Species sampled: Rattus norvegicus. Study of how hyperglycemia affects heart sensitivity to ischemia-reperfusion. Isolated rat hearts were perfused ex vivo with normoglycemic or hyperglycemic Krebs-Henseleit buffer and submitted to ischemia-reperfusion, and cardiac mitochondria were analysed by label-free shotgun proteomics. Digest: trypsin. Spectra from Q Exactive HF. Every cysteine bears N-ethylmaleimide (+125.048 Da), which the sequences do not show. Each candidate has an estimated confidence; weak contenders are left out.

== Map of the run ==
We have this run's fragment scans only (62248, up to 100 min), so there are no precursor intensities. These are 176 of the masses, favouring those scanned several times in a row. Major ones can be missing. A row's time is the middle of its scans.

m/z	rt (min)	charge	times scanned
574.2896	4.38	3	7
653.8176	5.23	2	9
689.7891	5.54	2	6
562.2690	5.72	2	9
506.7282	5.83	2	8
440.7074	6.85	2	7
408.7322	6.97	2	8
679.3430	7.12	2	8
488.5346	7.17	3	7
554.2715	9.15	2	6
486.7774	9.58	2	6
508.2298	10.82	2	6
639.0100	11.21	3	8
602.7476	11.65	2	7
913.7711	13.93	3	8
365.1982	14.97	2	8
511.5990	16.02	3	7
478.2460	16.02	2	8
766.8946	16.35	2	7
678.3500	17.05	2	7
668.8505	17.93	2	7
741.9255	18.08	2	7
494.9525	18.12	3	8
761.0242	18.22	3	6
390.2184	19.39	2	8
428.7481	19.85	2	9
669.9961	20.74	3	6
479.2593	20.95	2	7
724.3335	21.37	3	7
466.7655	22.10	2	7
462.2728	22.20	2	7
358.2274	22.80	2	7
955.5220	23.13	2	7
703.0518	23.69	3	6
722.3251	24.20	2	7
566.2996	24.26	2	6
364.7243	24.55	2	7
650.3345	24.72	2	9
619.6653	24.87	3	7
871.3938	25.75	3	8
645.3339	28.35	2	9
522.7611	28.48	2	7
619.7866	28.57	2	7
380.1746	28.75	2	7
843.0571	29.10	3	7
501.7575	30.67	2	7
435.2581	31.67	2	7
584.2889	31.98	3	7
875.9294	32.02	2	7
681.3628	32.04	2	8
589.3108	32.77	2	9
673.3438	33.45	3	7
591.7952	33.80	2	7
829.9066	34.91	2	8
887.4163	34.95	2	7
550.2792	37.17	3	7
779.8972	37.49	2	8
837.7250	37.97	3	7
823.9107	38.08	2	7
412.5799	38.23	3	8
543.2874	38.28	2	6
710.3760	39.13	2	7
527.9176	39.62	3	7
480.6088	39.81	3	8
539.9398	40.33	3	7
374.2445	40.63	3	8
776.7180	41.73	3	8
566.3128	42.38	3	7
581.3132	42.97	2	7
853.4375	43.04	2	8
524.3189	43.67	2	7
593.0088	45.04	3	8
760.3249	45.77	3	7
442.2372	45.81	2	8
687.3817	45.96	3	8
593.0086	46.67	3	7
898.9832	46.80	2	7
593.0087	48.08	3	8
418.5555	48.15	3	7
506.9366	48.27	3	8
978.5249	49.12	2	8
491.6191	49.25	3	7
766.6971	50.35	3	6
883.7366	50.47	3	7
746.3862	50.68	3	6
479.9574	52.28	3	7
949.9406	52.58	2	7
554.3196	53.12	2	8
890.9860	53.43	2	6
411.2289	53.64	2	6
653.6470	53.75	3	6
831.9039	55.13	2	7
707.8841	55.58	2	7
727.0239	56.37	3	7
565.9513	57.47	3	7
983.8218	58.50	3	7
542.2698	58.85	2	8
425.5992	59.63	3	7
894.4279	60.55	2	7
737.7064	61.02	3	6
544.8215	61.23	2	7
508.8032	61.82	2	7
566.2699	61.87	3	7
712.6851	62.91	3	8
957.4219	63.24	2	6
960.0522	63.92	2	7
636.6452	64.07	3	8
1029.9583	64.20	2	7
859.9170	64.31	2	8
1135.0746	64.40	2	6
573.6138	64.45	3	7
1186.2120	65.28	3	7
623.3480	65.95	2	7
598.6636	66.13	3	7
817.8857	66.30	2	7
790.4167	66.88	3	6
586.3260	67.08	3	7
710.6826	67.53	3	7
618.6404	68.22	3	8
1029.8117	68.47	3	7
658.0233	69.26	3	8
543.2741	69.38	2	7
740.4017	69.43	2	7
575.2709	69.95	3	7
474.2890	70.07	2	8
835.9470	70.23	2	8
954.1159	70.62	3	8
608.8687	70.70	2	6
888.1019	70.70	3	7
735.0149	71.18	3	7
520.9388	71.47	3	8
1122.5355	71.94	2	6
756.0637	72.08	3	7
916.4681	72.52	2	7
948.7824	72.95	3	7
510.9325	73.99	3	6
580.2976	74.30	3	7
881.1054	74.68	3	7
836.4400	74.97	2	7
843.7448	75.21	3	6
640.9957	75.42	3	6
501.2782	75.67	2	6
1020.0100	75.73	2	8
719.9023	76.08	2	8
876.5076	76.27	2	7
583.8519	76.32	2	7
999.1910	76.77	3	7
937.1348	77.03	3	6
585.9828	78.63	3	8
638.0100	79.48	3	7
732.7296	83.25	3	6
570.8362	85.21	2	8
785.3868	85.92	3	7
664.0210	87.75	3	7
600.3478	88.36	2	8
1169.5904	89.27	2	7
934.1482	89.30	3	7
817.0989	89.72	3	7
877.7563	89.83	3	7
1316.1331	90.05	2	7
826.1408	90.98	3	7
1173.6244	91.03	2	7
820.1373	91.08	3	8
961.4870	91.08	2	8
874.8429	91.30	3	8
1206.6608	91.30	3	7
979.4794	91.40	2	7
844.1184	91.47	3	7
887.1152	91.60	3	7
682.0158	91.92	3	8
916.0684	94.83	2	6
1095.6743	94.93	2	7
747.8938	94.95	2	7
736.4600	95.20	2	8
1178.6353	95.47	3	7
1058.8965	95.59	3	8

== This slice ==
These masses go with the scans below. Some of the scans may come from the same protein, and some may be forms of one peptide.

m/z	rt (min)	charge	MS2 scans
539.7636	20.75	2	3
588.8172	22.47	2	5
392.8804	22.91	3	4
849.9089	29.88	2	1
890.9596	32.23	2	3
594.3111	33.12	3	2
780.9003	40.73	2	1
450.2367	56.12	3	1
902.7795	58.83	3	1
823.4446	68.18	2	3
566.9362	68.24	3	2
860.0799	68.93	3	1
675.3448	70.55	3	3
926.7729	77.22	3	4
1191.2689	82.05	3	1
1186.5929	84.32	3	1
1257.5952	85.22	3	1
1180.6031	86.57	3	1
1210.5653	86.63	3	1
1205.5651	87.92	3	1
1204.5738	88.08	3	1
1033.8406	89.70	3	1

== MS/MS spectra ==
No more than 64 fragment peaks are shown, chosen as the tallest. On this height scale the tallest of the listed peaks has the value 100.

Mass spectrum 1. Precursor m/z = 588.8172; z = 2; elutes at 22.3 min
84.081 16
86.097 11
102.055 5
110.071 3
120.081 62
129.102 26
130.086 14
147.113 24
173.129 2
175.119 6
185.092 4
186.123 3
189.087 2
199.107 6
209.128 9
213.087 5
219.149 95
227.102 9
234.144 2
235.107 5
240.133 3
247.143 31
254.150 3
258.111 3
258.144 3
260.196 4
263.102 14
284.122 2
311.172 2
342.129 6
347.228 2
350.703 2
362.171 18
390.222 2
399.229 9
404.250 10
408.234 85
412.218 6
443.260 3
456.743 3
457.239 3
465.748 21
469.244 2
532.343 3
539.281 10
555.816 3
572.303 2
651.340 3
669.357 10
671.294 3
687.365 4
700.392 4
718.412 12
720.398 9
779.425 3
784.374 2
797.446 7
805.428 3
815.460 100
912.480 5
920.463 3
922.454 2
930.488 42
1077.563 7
Best match: VFDPEGKGSLK
How sure: secure
Source protein: Myosin regulatory light chain 2, ventricular/cardiac muscle isoform (Myl2, P08733)
Explained peaks: {"84.081": "immonium K-NH3", "86.097": "immonium L/I", "102.055": "immonium E", "120.081": "immonium F", "129.102": "y1-H2O", "130.086": "y1-NH3", "147.113": "y1", "185.092": "DP-CO internal", "186.123": "GK internal", "199.107": "PE-CO internal", "213.087": "DP internal", "219.149": "a2", "227.102": "PE internal", "235.107": "FD-CO internal", "240.133": "GSL-H2O internal", "247.143": "b2", "258.144": "GSL internal", "260.196": "y2", "263.102": "FD internal", "284.122": "PEG internal", "342.129": "DPE internal", "347.228": "y3", "350.703": "y7-H2O 2+", "362.171": "b3", "399.229": "y8-H2O 2+", "404.250": "y4", "408.234": "y8 2+", "412.218": "PEGK internal", "456.743": "y9-H2O 2+", "465.748": "y9 2+", "532.343": "y5", "539.281": "y10 2+", "700.392": "y7-H2O", "718.412": "y7", "797.446": "y8-H2O", "815.460": "y8", "912.480": "y9-H2O", "930.488": "y9", "1077.563": "y10"}

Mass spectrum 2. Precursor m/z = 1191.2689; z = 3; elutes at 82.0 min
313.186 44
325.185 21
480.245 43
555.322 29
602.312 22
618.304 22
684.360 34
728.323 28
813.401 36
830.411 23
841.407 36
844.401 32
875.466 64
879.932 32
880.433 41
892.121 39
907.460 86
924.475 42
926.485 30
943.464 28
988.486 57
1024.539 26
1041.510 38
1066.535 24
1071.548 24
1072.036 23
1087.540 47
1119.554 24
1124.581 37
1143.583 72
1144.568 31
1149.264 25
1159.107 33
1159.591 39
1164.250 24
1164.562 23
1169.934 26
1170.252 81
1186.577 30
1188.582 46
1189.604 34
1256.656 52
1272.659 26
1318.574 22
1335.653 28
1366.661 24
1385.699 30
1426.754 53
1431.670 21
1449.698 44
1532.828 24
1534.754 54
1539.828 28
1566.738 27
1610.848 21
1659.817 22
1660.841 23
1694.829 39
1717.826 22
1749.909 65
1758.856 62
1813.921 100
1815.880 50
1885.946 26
Best match: VNVKNEEIDEM(ox)IKEAPGPINFTVFLTM(ox)FGEK
How sure: probable
Source protein: Myosin regulatory light chain 2, ventricular/cardiac muscle isoform (Myl2, P08733)
Explained peaks: {"313.186": "b3", "325.185": "PIN internal", "480.245": "y4", "555.322": "b5", "684.360": "b6", "728.323": "y6", "813.401": "b7", "830.411": "y14 2+", "841.407": "y7", "844.401": "b14 2+", "879.932": "b15 2+", "880.433": "b15 2+ iso1", "907.460": "y16 2+", "924.475": "y8-CH4SO", "926.485": "b8", "988.486": "y8", "1041.510": "b9", "1071.548": "y19 2+", "1087.540": "y9", "1119.554": "y20-NH3 2+", "1188.582": "y10", "1335.653": "y11", "1385.699": "y12-CH4SO", "1431.670": "y12-H2O", "1449.698": "y12", "1659.817": "y14", "1749.909": "y16-CH4SO", "1758.856": "b15", "1813.921": "y16"}

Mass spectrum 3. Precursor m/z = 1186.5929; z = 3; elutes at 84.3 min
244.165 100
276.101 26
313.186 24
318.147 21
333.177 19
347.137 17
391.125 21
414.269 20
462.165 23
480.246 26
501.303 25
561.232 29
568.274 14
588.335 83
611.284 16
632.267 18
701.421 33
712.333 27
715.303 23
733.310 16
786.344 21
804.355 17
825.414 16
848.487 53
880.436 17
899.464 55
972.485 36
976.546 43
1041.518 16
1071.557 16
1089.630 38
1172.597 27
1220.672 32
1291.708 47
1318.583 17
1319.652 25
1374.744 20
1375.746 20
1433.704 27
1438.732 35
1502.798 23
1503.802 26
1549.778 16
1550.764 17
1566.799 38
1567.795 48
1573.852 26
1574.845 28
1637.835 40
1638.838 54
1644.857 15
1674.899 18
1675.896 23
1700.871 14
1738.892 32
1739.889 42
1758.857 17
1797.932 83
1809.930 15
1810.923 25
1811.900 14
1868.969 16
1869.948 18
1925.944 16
Best match: VNVKNEEIDEM(ox)IKEAPGPINFTVFLTMFGEK via the M+2 peak
How sure: uncertain
Lower-ranked matches: VNVKN(deam)EEIDEM(ox)IKEAPGPINFTVFLTMFGEK via the M+1 peak (uncertain); VN(deam)VKNEEIDEM(ox)IKEAPGPINFTVFLTMFGEK via the M+1 peak (outside chance)
Source protein: Myosin regulatory light chain 2, ventricular/cardiac muscle isoform (Myl2, P08733)
Explained peaks, taking the likeliest candidate: {"313.186": "b3", "333.177": "y3", "480.246": "y4", "611.284": "y5", "712.333": "y6", "825.414": "y7", "899.464": "y16 2+", "972.485": "y8", "1041.518": "b9", "1071.557": "y9", "1172.597": "y10", "1319.652": "y11", "1433.704": "y12", "1700.871": "y15", "1758.857": "b15", "1797.932": "y16", "1868.969": "y17"}

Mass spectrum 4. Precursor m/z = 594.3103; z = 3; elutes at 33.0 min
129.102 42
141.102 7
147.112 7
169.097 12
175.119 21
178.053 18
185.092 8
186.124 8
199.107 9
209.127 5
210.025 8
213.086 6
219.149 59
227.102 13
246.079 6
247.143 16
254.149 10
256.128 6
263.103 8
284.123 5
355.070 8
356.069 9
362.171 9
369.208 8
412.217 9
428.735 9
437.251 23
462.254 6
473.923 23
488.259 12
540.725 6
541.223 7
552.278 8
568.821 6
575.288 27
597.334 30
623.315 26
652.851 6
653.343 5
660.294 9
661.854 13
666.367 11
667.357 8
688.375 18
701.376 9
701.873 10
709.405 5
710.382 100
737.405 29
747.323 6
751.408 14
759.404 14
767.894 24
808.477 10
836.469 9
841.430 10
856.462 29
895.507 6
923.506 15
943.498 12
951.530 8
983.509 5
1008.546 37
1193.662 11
Compared with scan 1, the neutral mass is about 604.29 Da heavier. The peaks in common include scan 1's b2 and b3. Moved by the same mass, divided by the ion's charge: scan 1's y1 to 751.408 (y6 here), y3 to 951.530 (y8 here), y4 to 1008.546 (y9 here), y8 2+ to 710.382 (y13 2+ here), y9 2+ to 767.894 (y14 2+ here).
Best match: VFDPEGKGSLKADYVR
How sure: secure
Source protein: Myosin regulatory light chain 2, ventricular/cardiac muscle isoform (Myl2, P08733)
Explained peaks: {"175.119": "y1", "185.092": "DP-CO internal", "186.124": "GK internal", "199.107": "PE-CO internal", "213.086": "DP internal", "219.149": "a2", "227.102": "PE internal", "247.143": "b2", "263.103": "FD internal", "284.123": "PEG internal", "362.171": "b3", "412.217": "PEGK internal", "437.251": "y3", "473.923": "y13 3+", "552.278": "y4", "568.821": "y10 2+", "597.334": "y11 2+", "623.315": "y5", "652.851": "y12-H2O 2+", "653.343": "y12-NH3 2+", "661.854": "y12 2+", "701.376": "y13-H2O 2+", "701.873": "y13-NH3 2+", "710.382": "y13 2+", "751.408": "y6", "767.894": "y14 2+", "841.430": "y15 2+", "951.530": "y8", "1008.546": "y9", "1193.662": "y11"}

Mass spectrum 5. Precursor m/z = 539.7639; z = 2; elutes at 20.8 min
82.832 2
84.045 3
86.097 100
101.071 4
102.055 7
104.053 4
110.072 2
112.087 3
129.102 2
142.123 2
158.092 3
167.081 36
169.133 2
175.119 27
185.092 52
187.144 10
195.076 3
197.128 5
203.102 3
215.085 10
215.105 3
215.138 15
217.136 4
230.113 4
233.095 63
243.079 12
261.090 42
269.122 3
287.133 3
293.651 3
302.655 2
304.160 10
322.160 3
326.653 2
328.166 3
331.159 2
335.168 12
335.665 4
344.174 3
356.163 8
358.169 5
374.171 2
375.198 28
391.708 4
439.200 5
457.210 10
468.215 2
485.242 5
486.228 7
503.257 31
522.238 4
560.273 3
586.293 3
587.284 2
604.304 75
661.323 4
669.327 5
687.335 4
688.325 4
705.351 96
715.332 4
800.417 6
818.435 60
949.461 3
Best match: EMLTTQAER
How sure: secure
Source protein: Myosin regulatory light chain 2, ventricular/cardiac muscle isoform (Myl2, P08733)
Explained peaks: {"84.045": "immonium E-H2O", "86.097": "immonium L/I", "101.071": "immonium Q", "102.055": "a1", "104.053": "immonium M", "112.087": "immonium R-NH3", "158.092": "y1-NH3", "175.119": "y1", "185.092": "TT-H2O internal", "187.144": "LT-CO internal", "197.128": "LT-H2O internal", "203.102": "TT internal", "215.138": "LT internal", "230.113": "TQ internal", "233.095": "a2", "243.079": "b2-H2O", "261.090": "b2", "287.133": "y2-NH3", "293.651": "y5-H2O 2+", "302.655": "y5 2+", "304.160": "y2", "331.159": "TTQ internal", "344.174": "y6-H2O 2+", "356.163": "b3-H2O", "358.169": "y3-NH3", "374.171": "b3", "375.198": "y3", "457.210": "b4-H2O", "485.242": "y4-H2O", "486.228": "y4-NH3", "503.257": "y4", "586.293": "y5-H2O", "604.304": "y5", "687.335": "y6-H2O", "688.325": "y6-NH3", "705.351": "y6", "800.417": "y7-H2O", "818.435": "y7"}

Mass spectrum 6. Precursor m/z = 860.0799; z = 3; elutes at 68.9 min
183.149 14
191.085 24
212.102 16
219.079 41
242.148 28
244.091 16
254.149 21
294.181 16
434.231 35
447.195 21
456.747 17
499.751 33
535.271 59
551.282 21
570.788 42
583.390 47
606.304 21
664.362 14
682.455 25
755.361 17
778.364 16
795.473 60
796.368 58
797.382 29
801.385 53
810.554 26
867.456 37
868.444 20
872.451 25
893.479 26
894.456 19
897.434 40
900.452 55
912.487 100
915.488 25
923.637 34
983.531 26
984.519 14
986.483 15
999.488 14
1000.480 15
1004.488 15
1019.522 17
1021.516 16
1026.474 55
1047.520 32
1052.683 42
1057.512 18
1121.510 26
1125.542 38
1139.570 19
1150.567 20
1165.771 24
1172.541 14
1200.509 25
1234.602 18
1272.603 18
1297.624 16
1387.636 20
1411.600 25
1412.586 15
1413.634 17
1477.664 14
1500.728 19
Best match: RLEGGSSNVFSM(ox)FEQTQIQEFK
How sure: probable
Source protein: Myosin regulatory light chain 2, ventricular/cardiac muscle isoform (Myl2, P08733)
Explained peaks: {"294.181": "y2", "551.282": "y4", "664.362": "y5", "801.385": "b8", "872.451": "a9", "893.479": "y7", "900.452": "b9", "1004.488": "y8-NH3", "1019.522": "a10", "1021.516": "y8", "1047.520": "b10", "1150.567": "y9", "1297.624": "y10"}

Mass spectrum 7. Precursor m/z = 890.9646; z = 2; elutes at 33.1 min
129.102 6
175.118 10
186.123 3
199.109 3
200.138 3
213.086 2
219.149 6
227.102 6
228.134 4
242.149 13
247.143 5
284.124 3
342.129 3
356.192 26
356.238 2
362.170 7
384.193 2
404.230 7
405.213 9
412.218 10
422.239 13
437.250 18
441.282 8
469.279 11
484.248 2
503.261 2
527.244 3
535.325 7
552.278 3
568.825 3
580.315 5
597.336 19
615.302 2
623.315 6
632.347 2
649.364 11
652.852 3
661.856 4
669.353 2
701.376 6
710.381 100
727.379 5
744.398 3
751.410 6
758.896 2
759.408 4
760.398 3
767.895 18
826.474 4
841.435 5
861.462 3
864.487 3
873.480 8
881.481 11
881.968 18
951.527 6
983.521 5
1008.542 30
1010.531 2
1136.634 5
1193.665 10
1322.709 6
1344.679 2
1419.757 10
Same neutral mass as scan 4, in a different charge state and at about the same time. Recurring here: that scan's y9, y10 2+, y11, y11 2+, y12 2+, y13 2+, y14 2+ and y15 2+.
Best match: VFDPEGKGSLKADYVR
How sure: secure
Source protein: Myosin regulatory light chain 2, ventricular/cardiac muscle isoform (Myl2, P08733)
Explained peaks: {"175.118": "y1", "186.123": "GK internal", "199.109": "PE-CO internal", "200.138": "KA internal", "213.086": "DP internal", "219.149": "a2", "227.102": "PE internal", "247.143": "b2", "284.124": "PEG internal", "342.129": "DPE internal", "362.170": "b3", "412.218": "PEGK internal", "437.250": "y3", "552.278": "y4", "568.825": "y10 2+", "597.336": "y11 2+", "623.315": "y5", "652.852": "y12-H2O 2+", "661.856": "y12 2+", "701.376": "y13-H2O 2+", "710.381": "y13 2+", "751.410": "y6", "758.896": "y14-H2O 2+", "767.895": "y14 2+", "841.435": "y15 2+", "864.487": "y7", "881.968": "prec-H2O 2+", "951.527": "y8", "1008.542": "y9", "1136.634": "y10", "1193.665": "y11", "1322.709": "y12", "1344.679": "b13", "1419.757": "y13"}

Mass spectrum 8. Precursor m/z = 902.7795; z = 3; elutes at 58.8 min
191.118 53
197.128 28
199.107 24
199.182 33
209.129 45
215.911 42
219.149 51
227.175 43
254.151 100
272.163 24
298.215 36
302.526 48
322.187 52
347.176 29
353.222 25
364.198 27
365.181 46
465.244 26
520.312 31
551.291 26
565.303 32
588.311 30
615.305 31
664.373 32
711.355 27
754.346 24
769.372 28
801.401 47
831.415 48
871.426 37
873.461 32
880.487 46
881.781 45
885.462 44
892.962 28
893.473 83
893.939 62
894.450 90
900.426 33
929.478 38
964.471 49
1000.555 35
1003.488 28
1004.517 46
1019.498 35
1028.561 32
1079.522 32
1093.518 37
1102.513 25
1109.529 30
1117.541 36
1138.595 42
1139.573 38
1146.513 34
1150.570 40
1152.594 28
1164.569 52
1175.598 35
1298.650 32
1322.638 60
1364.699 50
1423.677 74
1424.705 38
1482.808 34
Relative to scan 6, this peptide measures about 128.10 Da heavier. The peaks in common include that scan's y4, y5, y7 and y9. Shifted by that mass: that scan's b8 to 929.478 (b9 here), b9 to 1028.561 (b10 here), b10 to 1175.598 (b11 here).
Best match: KRLEGGSSNVFSM(ox)FEQTQIQEFK
How sure: probable
Source protein: Myosin regulatory light chain 2, ventricular/cardiac muscle isoform (Myl2, P08733)
Explained peaks: {"465.244": "b9 2+", "551.291": "y4", "588.311": "b11 2+", "664.373": "y5", "893.473": "y7", "929.478": "b9", "1000.555": "a10", "1004.517": "y8-NH3", "1028.561": "b10", "1146.513": "y20-NH3 2+", "1150.570": "y9", "1175.598": "b11"}

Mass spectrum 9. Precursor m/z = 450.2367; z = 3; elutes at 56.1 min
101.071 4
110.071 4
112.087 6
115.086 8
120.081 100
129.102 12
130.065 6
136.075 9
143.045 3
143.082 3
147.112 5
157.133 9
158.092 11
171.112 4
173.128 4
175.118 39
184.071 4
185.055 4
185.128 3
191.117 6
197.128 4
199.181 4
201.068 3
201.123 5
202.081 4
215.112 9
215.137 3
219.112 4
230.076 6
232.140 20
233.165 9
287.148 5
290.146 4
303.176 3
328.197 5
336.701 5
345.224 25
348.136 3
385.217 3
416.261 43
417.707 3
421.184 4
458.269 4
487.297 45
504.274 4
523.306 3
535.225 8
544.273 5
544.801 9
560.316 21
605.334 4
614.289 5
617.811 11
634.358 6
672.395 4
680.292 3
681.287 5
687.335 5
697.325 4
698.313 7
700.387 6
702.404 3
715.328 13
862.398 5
Best match: NDLRDTFAALGR
How sure: secure
Source protein: Myosin regulatory light chain 2, ventricular/cardiac muscle isoform (Myl2, P08733)
Explained peaks: {"112.087": "immonium R-NH3", "115.086": "AA-CO internal", "120.081": "immonium F", "143.082": "AA internal", "157.133": "AL-CO internal", "158.092": "y1-NH3", "171.112": "LG internal", "175.118": "y1", "185.128": "AL internal", "191.117": "FA-CO internal", "202.081": "a2", "215.112": "y2-NH3", "219.112": "FA internal", "230.076": "b2", "232.140": "y2", "328.197": "y3-NH3", "345.224": "y3", "385.217": "DLR internal", "416.261": "y4", "487.297": "y5", "560.316": "y10 2+", "614.289": "b5", "697.325": "b6-H2O", "698.313": "b6-NH3", "715.328": "b6", "862.398": "b7"}

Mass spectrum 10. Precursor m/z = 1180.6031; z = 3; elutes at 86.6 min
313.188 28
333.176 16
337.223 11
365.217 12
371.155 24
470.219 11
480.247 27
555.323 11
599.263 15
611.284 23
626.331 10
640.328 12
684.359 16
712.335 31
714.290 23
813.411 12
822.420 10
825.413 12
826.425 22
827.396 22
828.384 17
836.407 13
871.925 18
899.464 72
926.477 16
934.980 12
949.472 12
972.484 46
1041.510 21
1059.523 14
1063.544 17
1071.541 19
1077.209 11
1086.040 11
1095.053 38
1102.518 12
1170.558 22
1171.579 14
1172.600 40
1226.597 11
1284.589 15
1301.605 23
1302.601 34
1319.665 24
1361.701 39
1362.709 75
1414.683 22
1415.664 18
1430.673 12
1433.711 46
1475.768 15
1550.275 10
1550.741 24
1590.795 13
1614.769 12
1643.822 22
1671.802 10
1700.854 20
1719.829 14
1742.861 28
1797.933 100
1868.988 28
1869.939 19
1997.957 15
Against scan 2, the neutral mass is about 32.00 Da lighter. Shared peaks include that scan's b3, b5, b6, b7, b8, b9 and y4.
Best match: VNVKNEEIDEMIKEAPGPINFTVFLTMFGEK
How sure: secure
Source protein: Myosin regulatory light chain 2, ventricular/cardiac muscle isoform (Myl2, P08733)
Explained peaks: {"313.188": "b3", "333.176": "y3", "365.217": "PGPI internal", "480.247": "y4", "555.323": "b5", "611.284": "y5", "626.331": "PGPINF internal", "684.359": "b6", "712.335": "y6", "813.411": "b7", "822.420": "y14 2+", "825.413": "y7", "827.396": "b14-H2O 2+", "836.407": "b14 2+", "871.925": "b15 2+", "899.464": "y16 2+", "926.477": "b8", "934.980": "y17 2+", "972.484": "y8", "1041.510": "b9", "1063.544": "y19 2+", "1071.541": "y9", "1170.558": "b10", "1172.600": "y10", "1226.597": "b22-NH3 2+", "1284.589": "b11-NH3", "1301.605": "b11", "1302.601": "b11 iso1", "1319.665": "y11", "1414.683": "b12", "1433.711": "y12", "1550.275": "y27 2+", "1643.822": "y14", "1671.802": "b14", "1700.854": "y15", "1742.861": "b15", "1797.933": "y16", "1868.988": "y17"}

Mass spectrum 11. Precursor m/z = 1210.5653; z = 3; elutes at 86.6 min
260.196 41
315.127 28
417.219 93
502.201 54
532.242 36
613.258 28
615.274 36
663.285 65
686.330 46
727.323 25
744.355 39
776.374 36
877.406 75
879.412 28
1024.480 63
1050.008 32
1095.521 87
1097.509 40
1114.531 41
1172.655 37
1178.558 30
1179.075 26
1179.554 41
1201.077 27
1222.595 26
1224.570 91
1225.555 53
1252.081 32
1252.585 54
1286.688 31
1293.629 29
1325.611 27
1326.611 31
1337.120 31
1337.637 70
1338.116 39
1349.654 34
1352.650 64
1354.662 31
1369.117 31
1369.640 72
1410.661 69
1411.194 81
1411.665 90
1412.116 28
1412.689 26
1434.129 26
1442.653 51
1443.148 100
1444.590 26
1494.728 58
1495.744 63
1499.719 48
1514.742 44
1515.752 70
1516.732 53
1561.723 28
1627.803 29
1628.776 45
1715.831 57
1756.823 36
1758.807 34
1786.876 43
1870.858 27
Best match: LEGGSSNVFSM(ox)FEQTQIQEFKEAFTIMDQNR via the M+2 peak
How sure: secure
Source protein: Myosin regulatory light chain 2, ventricular/cardiac muscle isoform (Myl2, P08733)
Explained peaks: {"417.219": "y3", "532.242": "y4", "663.285": "y5", "727.323": "b8-NH3", "744.355": "b8", "776.374": "y6", "877.406": "y7", "1024.480": "y8", "1050.008": "y17 2+", "1095.521": "y9", "1178.558": "y19 2+", "1224.570": "y10", "1252.081": "y20 2+", "1252.585": "y20 2+ iso1", "1325.611": "y21 2+", "1337.120": "y22-CH4SO 2+", "1352.650": "y11", "1369.117": "y22 2+", "1410.661": "y23-CH4SO 2+", "1434.129": "y23-NH3 2+", "1442.653": "y23 2+", "1443.148": "y23 2+ iso1", "1499.719": "y12", "1628.776": "y13", "1756.823": "y14"}

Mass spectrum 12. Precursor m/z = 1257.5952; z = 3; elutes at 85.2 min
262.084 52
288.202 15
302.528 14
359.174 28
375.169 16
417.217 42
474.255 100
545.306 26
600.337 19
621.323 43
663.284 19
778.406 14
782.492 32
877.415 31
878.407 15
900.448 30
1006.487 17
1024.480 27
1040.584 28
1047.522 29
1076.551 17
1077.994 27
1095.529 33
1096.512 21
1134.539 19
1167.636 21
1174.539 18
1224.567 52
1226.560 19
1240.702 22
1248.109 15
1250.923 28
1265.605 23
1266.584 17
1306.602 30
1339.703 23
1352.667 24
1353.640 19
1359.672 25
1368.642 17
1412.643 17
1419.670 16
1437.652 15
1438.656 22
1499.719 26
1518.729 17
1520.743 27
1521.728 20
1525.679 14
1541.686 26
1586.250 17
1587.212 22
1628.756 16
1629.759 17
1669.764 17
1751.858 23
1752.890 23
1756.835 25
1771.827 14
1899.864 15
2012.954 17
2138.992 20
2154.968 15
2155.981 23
Best match: RLEGGSSNVFSMFEQTQIQEFKEAFTIMDQNR via the M+3 peak
How sure: uncertain
Lower-ranked matches: RLEGGSSNVFSMFEQTQ(deam)IQEFKEAFTIMDQNR via the M+2 peak (outside chance); RLEGGSSNVFSMFEQ(deam)TQIQEFKEAFTIMDQNR via the M+2 peak (outside chance); RLEGGSSNVFSMFEQTQIQ(deam)EFKEAFTIMDQNR via the M+2 peak (outside chance)
Source protein: Myosin regulatory light chain 2, ventricular/cardiac muscle isoform (Myl2, P08733)
Explained peaks, taking the likeliest candidate: {"417.217": "y3", "663.284": "y5", "877.415": "y7", "900.448": "b9", "1006.487": "b18 2+", "1024.480": "y8", "1047.522": "b10", "1095.529": "y9", "1134.539": "b11", "1224.567": "y10", "1250.923": "prec-NH3 3+", "1265.605": "b12", "1352.667": "y11", "1412.643": "b13", "1437.652": "b25-NH3 2+", "1499.719": "y12", "1541.686": "b14", "1628.756": "y13", "1629.759": "y13 iso1", "1669.764": "b15", "1756.835": "y14"}

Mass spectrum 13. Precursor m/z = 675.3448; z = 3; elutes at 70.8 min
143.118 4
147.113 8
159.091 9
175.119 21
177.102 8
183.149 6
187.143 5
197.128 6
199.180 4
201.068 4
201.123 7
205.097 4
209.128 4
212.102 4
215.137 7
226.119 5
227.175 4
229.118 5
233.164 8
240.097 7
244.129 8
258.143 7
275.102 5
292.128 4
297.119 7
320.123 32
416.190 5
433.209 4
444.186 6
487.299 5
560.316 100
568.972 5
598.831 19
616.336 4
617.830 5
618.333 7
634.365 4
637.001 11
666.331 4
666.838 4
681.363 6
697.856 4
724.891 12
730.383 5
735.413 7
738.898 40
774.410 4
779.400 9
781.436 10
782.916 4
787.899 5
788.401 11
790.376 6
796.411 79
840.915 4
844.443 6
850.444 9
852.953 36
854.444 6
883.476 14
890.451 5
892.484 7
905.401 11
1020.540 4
Relative to scan 9, the neutral mass is about 675.32 Da heavier. Recurring here: scan 9's y1, y5 and y10 2+. Shifted by that mass: that scan's b2 to 905.401 (b8 here).
Best match: DGFIDKNDLRDTFAALGR
How sure: secure
Source protein: Myosin regulatory light chain 2, ventricular/cardiac muscle isoform (Myl2, P08733)
Explained peaks: {"175.119": "y1", "177.102": "GF-CO internal", "201.123": "ID-CO internal", "205.097": "GF internal", "229.118": "ID internal", "244.129": "DK internal", "292.128": "a3", "320.123": "b3", "433.209": "b4", "487.299": "y5", "560.316": "y10 2+", "568.972": "y15 3+", "617.830": "y11 2+", "618.333": "y11 2+ iso1", "634.365": "y6", "637.001": "y17 3+", "666.331": "y12-NH3 2+", "666.838": "y12-NH3 2+ iso1", "730.383": "y13-NH3 2+", "735.413": "y7", "738.898": "y13 2+", "787.899": "y14-NH3 2+", "790.376": "b7", "796.411": "y14 2+", "844.443": "y15-NH3 2+", "850.444": "y8", "852.953": "y15 2+", "905.401": "b8"}

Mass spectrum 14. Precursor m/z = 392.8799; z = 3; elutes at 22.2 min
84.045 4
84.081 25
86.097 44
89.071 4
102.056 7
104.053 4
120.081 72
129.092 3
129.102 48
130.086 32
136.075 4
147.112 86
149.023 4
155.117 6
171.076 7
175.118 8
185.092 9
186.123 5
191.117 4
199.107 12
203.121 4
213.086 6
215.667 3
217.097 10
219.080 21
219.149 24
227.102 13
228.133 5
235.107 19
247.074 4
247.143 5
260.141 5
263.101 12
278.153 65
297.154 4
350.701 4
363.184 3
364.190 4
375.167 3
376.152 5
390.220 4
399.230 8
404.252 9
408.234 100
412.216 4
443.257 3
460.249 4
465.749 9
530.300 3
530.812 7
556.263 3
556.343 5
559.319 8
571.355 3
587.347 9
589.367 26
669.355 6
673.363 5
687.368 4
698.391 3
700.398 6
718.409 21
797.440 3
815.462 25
The same neutral mass as scan 1, at another charge and at about the same time. The peaks in common include that scan's b2, y1, y4, y7, y8, y8 2+ and y9 2+.
Best match: VFDPEGKGSLK
How sure: secure
Source protein: Myosin regulatory light chain 2, ventricular/cardiac muscle isoform (Myl2, P08733)
Explained peaks: {"84.045": "immonium E-H2O", "84.081": "immonium K-NH3", "86.097": "immonium L/I", "102.056": "immonium E", "120.081": "immonium F", "129.102": "y1-H2O", "130.086": "y1-NH3", "147.112": "y1", "185.092": "DP-CO internal", "186.123": "GK internal", "199.107": "PE-CO internal", "213.086": "DP internal", "219.149": "a2", "227.102": "PE internal", "235.107": "FD-CO internal", "247.143": "b2", "263.101": "FD internal", "350.701": "y7-H2O 2+", "399.230": "y8-H2O 2+", "404.252": "y4", "408.234": "y8 2+", "412.216": "PEGK internal", "465.749": "y9 2+", "571.355": "y6-H2O", "589.367": "y6", "700.398": "y7-H2O", "718.409": "y7", "815.462": "y8"}

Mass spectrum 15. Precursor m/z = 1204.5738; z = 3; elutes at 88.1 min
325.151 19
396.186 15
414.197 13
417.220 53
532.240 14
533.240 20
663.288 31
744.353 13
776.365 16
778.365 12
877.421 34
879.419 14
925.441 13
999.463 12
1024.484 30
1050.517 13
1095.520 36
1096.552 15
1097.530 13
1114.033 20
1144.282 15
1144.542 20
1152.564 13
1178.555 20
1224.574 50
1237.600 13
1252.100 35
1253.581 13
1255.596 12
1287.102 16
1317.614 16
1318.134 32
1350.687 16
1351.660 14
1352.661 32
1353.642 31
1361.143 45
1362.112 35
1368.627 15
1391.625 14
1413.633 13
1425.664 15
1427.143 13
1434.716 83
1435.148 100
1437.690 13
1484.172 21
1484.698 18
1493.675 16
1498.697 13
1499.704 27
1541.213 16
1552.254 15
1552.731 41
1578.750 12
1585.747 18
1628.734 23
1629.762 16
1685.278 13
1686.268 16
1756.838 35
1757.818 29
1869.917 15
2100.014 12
Best match: LEGGSSNVFSMFEQTQIQEFKEAFTIMDQNR
How sure: probable
Source protein: Myosin regulatory light chain 2, ventricular/cardiac muscle isoform (Myl2, P08733)
Explained peaks: {"417.220": "y3", "532.240": "y4", "663.288": "y5", "744.353": "b8", "776.365": "y6", "877.421": "y7", "1024.484": "y8", "1095.520": "y9", "1114.033": "y18 2+", "1178.555": "y19 2+", "1224.574": "y10", "1252.100": "y20 2+", "1317.614": "y21 2+", "1352.661": "y11", "1361.143": "y22 2+", "1425.664": "y23-H2O 2+", "1499.704": "y12", "1541.213": "y25 2+", "1685.278": "y29 2+", "1756.838": "y14", "1869.917": "y15"}

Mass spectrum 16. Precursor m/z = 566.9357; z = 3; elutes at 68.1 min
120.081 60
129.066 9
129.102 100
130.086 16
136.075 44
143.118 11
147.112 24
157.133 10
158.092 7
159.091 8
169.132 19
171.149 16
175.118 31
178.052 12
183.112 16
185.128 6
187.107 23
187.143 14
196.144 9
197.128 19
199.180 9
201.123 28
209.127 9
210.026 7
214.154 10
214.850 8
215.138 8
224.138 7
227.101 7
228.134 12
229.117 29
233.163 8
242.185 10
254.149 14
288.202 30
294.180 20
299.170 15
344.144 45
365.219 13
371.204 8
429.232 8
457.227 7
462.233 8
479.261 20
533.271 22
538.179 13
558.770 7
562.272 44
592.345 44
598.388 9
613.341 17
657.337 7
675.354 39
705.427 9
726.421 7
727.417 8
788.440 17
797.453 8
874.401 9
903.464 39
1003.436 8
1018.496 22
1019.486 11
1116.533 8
Best match: LKGADPEETILNAFK plus an iron(III) ion in place of three protons (+52.911 Da), site not determined
How sure: probable
Source protein: Myosin regulatory light chain 2, ventricular/cardiac muscle isoform (Myl2, P08733)
Explained peaks: {"120.081": "immonium F", "129.102": "y1-H2O", "130.086": "y1-NH3", "147.112": "y1", "183.112": "y3 2+", "242.185": "b2", "294.180": "y2", "299.170": "LNA internal", "365.219": "y3", "462.233": "y4-NH3", "479.261": "y4", "538.179": "b5", "592.345": "y5", "705.427": "y6"}

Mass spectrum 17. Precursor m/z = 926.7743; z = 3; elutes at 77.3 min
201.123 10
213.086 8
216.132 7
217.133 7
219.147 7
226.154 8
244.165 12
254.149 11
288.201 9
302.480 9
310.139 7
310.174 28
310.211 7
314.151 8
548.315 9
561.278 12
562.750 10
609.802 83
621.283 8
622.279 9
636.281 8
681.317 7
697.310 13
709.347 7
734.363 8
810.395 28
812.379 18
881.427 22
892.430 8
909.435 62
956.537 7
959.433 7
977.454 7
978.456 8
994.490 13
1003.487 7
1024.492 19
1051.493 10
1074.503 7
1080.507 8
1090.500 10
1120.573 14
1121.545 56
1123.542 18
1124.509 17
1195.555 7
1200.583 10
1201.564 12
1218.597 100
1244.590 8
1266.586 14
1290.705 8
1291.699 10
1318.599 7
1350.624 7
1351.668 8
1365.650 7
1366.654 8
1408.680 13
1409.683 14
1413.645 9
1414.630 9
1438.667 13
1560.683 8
Best match: FSKEEIDQM(ox)FAAFPPDVTGNLDYK
How sure: secure
Source protein: Myosin regulatory light chain 2, ventricular/cardiac muscle isoform (Myl2, P08733)
Explained peaks: {"201.123": "VT internal", "213.086": "PD internal", "216.132": "SK internal", "310.139": "PPD internal", "310.174": "y2", "561.278": "y10 2+", "562.750": "b9 2+", "609.802": "y11 2+", "621.283": "b5", "636.281": "b10 2+", "709.347": "y6", "734.363": "b6", "810.395": "y7", "892.430": "y8-NH3", "959.433": "b8-H2O", "977.454": "b8", "978.456": "b8 iso1", "1024.492": "y9", "1121.545": "y10", "1200.583": "y11-H2O", "1201.564": "y11-NH3", "1218.597": "y11", "1365.650": "y12", "1366.654": "y12 iso1", "1413.645": "b12", "1560.683": "b13"}

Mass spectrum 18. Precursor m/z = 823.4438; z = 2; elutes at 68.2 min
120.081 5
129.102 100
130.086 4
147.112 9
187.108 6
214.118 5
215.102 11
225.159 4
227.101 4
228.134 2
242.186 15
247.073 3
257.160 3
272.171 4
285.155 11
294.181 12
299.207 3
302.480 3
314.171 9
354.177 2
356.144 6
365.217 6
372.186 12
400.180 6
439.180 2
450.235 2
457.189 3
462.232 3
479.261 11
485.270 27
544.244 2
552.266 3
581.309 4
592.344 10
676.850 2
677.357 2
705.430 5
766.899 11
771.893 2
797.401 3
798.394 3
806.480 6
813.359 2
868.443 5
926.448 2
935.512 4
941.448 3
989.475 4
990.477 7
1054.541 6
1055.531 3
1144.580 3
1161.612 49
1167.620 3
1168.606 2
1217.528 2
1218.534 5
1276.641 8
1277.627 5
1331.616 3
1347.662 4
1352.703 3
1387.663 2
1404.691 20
Against scan 16, the neutral mass is about 52.91 Da lighter. Recurring here: that scan's b2, y1, y2, y3, y4, y5 and y6. Shifted by that mass: that scan's b5 to 485.270.
Best match: LKGADPEETILNAFK
How sure: secure
Source protein: Myosin regulatory light chain 2, ventricular/cardiac muscle isoform (Myl2, P08733)
Explained peaks: {"120.081": "immonium F", "129.102": "y1-H2O", "130.086": "y1-NH3", "147.112": "y1", "225.159": "b2-NH3", "227.101": "PE internal", "228.134": "LN internal", "242.186": "b2", "257.160": "KGA internal", "294.181": "y2", "299.207": "b3", "356.144": "PEE internal", "365.217": "y3", "372.186": "KGAD internal", "457.189": "PEET internal", "462.232": "y4-NH3", "479.261": "y4", "485.270": "b5", "581.309": "y10 2+", "592.344": "y5", "676.850": "b13 2+", "677.357": "b13 2+ iso1", "705.430": "y6", "766.899": "y14 2+", "806.480": "y7", "935.512": "y8", "941.448": "b9", "1054.541": "b10", "1144.580": "y10-NH3", "1161.612": "y10", "1167.620": "b11", "1276.641": "y11", "1352.703": "b13", "1387.663": "y13-NH3", "1404.691": "y13"}

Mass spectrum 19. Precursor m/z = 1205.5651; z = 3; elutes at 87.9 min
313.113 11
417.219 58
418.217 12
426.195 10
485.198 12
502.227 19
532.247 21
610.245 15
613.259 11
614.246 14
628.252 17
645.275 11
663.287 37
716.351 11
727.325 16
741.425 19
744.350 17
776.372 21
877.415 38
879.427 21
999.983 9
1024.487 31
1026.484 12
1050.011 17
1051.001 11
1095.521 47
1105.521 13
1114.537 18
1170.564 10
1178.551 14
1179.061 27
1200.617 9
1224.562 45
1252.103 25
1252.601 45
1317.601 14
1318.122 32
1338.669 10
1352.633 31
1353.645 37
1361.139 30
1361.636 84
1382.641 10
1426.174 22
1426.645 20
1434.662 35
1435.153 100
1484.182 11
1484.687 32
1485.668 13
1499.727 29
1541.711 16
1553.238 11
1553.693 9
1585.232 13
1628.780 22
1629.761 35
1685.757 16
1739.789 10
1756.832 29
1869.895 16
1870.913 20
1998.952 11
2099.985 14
Best match: LEGGSSNVFSMFEQTQ(deam)IQEFKEAFTIMDQNR via the M+2 peak
How sure: favoured
Lower-ranked matches: LEGGSSNVFSMFEQ(deam)TQIQEFKEAFTIMDQNR via the M+2 peak (outside chance)
Source protein: Myosin regulatory light chain 2, ventricular/cardiac muscle isoform (Myl2, P08733)
Explained peaks, taking the likeliest candidate: {"417.219": "y3", "426.195": "b5-H2O", "532.247": "y4", "628.252": "b7-NH3", "645.275": "b7", "663.287": "y5", "716.351": "a8", "727.325": "b8-NH3", "744.350": "b8", "776.372": "y6", "877.415": "y7", "999.983": "y16 2+", "1024.487": "y8", "1095.521": "y9", "1105.521": "y18-H2O 2+", "1114.537": "y18 2+", "1179.061": "y19 2+", "1224.562": "y10", "1252.601": "y20 2+", "1318.122": "y21 2+", "1352.633": "y22-H2O 2+", "1361.636": "y22 2+", "1426.174": "y23-H2O 2+", "1426.645": "y23-NH3 2+", "1435.153": "y23 2+", "1484.687": "y24 2+", "1499.727": "y12", "1541.711": "y25 2+", "1585.232": "y26 2+", "1628.780": "y13", "1685.757": "y29 2+", "1739.789": "y14-NH3", "1756.832": "y14", "1869.895": "y15", "1870.913": "y15 iso1", "1998.952": "y16", "2099.985": "y17"}

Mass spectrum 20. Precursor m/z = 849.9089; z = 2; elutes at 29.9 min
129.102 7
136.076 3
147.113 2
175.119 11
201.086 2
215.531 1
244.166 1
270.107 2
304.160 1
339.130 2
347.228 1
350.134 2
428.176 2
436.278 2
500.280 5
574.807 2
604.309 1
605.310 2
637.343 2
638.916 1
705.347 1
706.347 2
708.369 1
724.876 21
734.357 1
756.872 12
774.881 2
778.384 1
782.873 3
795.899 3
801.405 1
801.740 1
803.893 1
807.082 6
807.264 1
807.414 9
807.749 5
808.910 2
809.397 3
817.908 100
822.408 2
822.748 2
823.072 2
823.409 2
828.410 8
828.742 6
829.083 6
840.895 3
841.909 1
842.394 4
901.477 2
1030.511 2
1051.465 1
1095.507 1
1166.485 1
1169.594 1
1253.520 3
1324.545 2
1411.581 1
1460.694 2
Compared with scan 5, this peptide measures about 620.29 Da heavier. Shared peaks include that scan's y1, y2, y5 and y6.
Best match: ADYVREM(ox)LTTQAER
How sure: probable
Source protein: Myosin regulatory light chain 2, ventricular/cardiac muscle isoform (Myl2, P08733)
Explained peaks: {"136.076": "immonium Y", "175.119": "y1", "304.160": "y2", "350.134": "b3", "604.309": "y5", "605.310": "b5", "705.347": "y6", "706.347": "a6", "724.876": "y12-CH4SO 2+", "734.357": "b6", "756.872": "y12 2+", "801.405": "y7-NH3", "817.908": "prec-CH4SO 2+", "840.895": "prec-H2O 2+", "901.477": "y8-CH4SO", "1030.511": "y9-CH4SO", "1095.507": "b9", "1460.694": "b13-CH4SO"}

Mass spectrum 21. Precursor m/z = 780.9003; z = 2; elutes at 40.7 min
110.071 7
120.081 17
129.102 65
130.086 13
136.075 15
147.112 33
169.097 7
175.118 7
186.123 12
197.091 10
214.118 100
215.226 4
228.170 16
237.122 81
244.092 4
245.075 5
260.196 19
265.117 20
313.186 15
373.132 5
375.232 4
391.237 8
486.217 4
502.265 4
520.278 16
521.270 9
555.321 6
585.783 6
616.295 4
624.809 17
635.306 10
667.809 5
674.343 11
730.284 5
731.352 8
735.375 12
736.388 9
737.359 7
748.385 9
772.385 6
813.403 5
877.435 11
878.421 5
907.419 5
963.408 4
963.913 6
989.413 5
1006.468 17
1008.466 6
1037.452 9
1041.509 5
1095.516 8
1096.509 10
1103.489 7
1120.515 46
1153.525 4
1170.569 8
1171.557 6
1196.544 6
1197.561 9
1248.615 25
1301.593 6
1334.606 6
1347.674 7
Against scan 10, this peptide measures about 1979.00 Da lighter. The peaks in common include that scan's b3, b5, b7, b9, b10 and b11.
Best match: VNVKNEEIDEMIK
How sure: secure
Source protein: Myosin regulatory light chain 2, ventricular/cardiac muscle isoform (Myl2, P08733)
Explained peaks: {"129.102": "y1-H2O", "130.086": "y1-NH3", "147.112": "y1", "186.123": "a2", "197.091": "b2-NH3", "214.118": "b2", "228.170": "VK internal", "244.092": "NE internal", "245.075": "DE internal", "260.196": "y2", "313.186": "b3", "373.132": "NEE internal", "391.237": "y3", "486.217": "NEEI internal", "502.265": "y4-H2O", "520.278": "y4", "521.270": "b9 2+", "555.321": "b5", "585.783": "b10 2+", "616.295": "y10-NH3 2+", "624.809": "y10 2+", "635.306": "y5", "674.343": "y11 2+", "731.352": "y12 2+", "748.385": "y6", "772.385": "prec-NH3 2+", "813.403": "b7", "877.435": "y7", "1006.468": "y8", "1041.509": "b9", "1103.489": "y9-NH3", "1120.515": "y9", "1153.525": "b10-NH3", "1170.569": "b10", "1248.615": "y10", "1301.593": "b11", "1347.674": "y11"}

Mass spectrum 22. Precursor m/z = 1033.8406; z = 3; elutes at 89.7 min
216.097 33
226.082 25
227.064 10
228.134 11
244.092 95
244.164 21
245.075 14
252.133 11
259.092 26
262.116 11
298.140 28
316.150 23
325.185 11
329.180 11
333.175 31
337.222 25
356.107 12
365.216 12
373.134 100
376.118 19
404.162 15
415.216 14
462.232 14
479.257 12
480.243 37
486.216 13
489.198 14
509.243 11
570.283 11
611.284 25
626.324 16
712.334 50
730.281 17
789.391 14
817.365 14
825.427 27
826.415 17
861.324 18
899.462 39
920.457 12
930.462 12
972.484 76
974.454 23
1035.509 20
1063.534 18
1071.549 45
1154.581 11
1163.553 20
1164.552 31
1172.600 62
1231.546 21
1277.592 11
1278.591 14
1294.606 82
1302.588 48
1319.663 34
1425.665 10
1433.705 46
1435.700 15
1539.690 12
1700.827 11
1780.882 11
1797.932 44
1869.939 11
Relative to scan 10, this peptide measures about 440.29 Da lighter. Recurring here: that scan's y6, y8, y9, y10, y11, y12, y16 and y16 2+. Shifted by that mass: that scan's b10 to 730.281 (b6 here), b11 to 861.324 (b7 here), b15 to 1302.588 (b11 here).
Best match: NEEIDEMIKEAPGPINFTVFLTMFGEK
How sure: secure
Source protein: Myosin regulatory light chain 2, ventricular/cardiac muscle isoform (Myl2, P08733)
Explained peaks: {"216.097": "a2", "226.082": "b2-H2O", "227.064": "b2-NH3", "228.134": "IN internal", "244.092": "b2", "245.075": "DE internal", "252.133": "PGP internal", "259.092": "EE internal", "262.116": "NF internal", "298.140": "EAP internal", "316.150": "y3-NH3", "325.185": "PIN internal", "329.180": "KEA internal", "333.175": "y3", "356.107": "b3-NH3", "365.216": "PGPI internal", "373.134": "b3", "376.118": "DEM internal", "462.232": "y4-H2O", "479.257": "PGPIN internal", "480.243": "y4", "486.216": "b4", "489.198": "IDEM internal", "611.284": "y5", "626.324": "PGPINF internal", "712.334": "y6", "730.281": "b6", "861.324": "b7", "899.462": "y16 2+", "972.484": "y8", "1071.549": "y9", "1154.581": "y10-H2O", "1172.600": "y10", "1231.546": "b10", "1302.588": "b11", "1319.663": "y11", "1433.705": "y12", "1780.882": "y16-NH3", "1797.932": "y16"}
Likely co-fragmented peptide: DSIVLNFNPFMAFNPDPK [z=2] - y2 244.164, b4 415.216, y5 570.283, y10 1163.553, y11 1277.592

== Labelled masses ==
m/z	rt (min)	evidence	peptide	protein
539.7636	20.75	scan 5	EMLTTQAER	Myl2
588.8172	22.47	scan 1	VFDPEGKGSLK	Myl2
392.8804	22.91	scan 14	VFDPEGKGSLK	Myl2
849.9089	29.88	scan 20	ADYVREM(ox)LTTQAER	Myl2
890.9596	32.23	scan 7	VFDPEGKGSLKADYVR	Myl2
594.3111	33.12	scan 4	VFDPEGKGSLKADYVR	Myl2
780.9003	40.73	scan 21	VNVKNEEIDEMIK	Myl2
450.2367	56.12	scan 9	NDLRDTFAALGR	Myl2
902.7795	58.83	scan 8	KRLEGGSSNVFSM(ox)FEQTQIQEFK	Myl2
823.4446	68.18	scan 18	LKGADPEETILNAFK	Myl2
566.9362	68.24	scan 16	LKGADPEETILNAFK plus an iron(III) ion in place of three protons (+52.911 Da), site not determined	Myl2
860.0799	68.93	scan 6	RLEGGSSNVFSM(ox)FEQTQIQEFK	Myl2
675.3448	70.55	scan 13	DGFIDKNDLRDTFAALGR	Myl2
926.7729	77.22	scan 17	FSKEEIDQM(ox)FAAFPPDVTGNLDYK	Myl2
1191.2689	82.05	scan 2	VNVKNEEIDEM(ox)IKEAPGPINFTVFLTM(ox)FGEK	Myl2
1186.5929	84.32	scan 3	VNVKNEEIDEM(ox)IKEAPGPINFTVFLTMFGEK via the M+2 peak (uncertain)	Myl2
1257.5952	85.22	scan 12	RLEGGSSNVFSMFEQTQIQEFKEAFTIMDQNR via the M+3 peak (uncertain)	Myl2
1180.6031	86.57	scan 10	VNVKNEEIDEMIKEAPGPINFTVFLTMFGEK	Myl2
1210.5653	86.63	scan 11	LEGGSSNVFSM(ox)FEQTQIQEFKEAFTIMDQNR via the M+2 peak	Myl2
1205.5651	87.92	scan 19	LEGGSSNVFSMFEQTQ(deam)IQEFKEAFTIMDQNR via the M+2 peak (uncertain)	Myl2
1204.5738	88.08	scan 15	LEGGSSNVFSMFEQTQIQEFKEAFTIMDQNR	Myl2
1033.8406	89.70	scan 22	NEEIDEMIKEAPGPINFTVFLTMFGEK	Myl2

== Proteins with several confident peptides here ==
- Scans 1, 2, 3, 4, 5, 6, 7, 8, 9, 10, 11, 12, 13, 14, 15, 16, 17, 18, 19, 20, 21 and 22: 15 peptides of Myosin regulatory light chain 2, ventricular/cardiac muscle isoform (Myl2, P08733). These scans cover residues 8-153 of its 166 residues.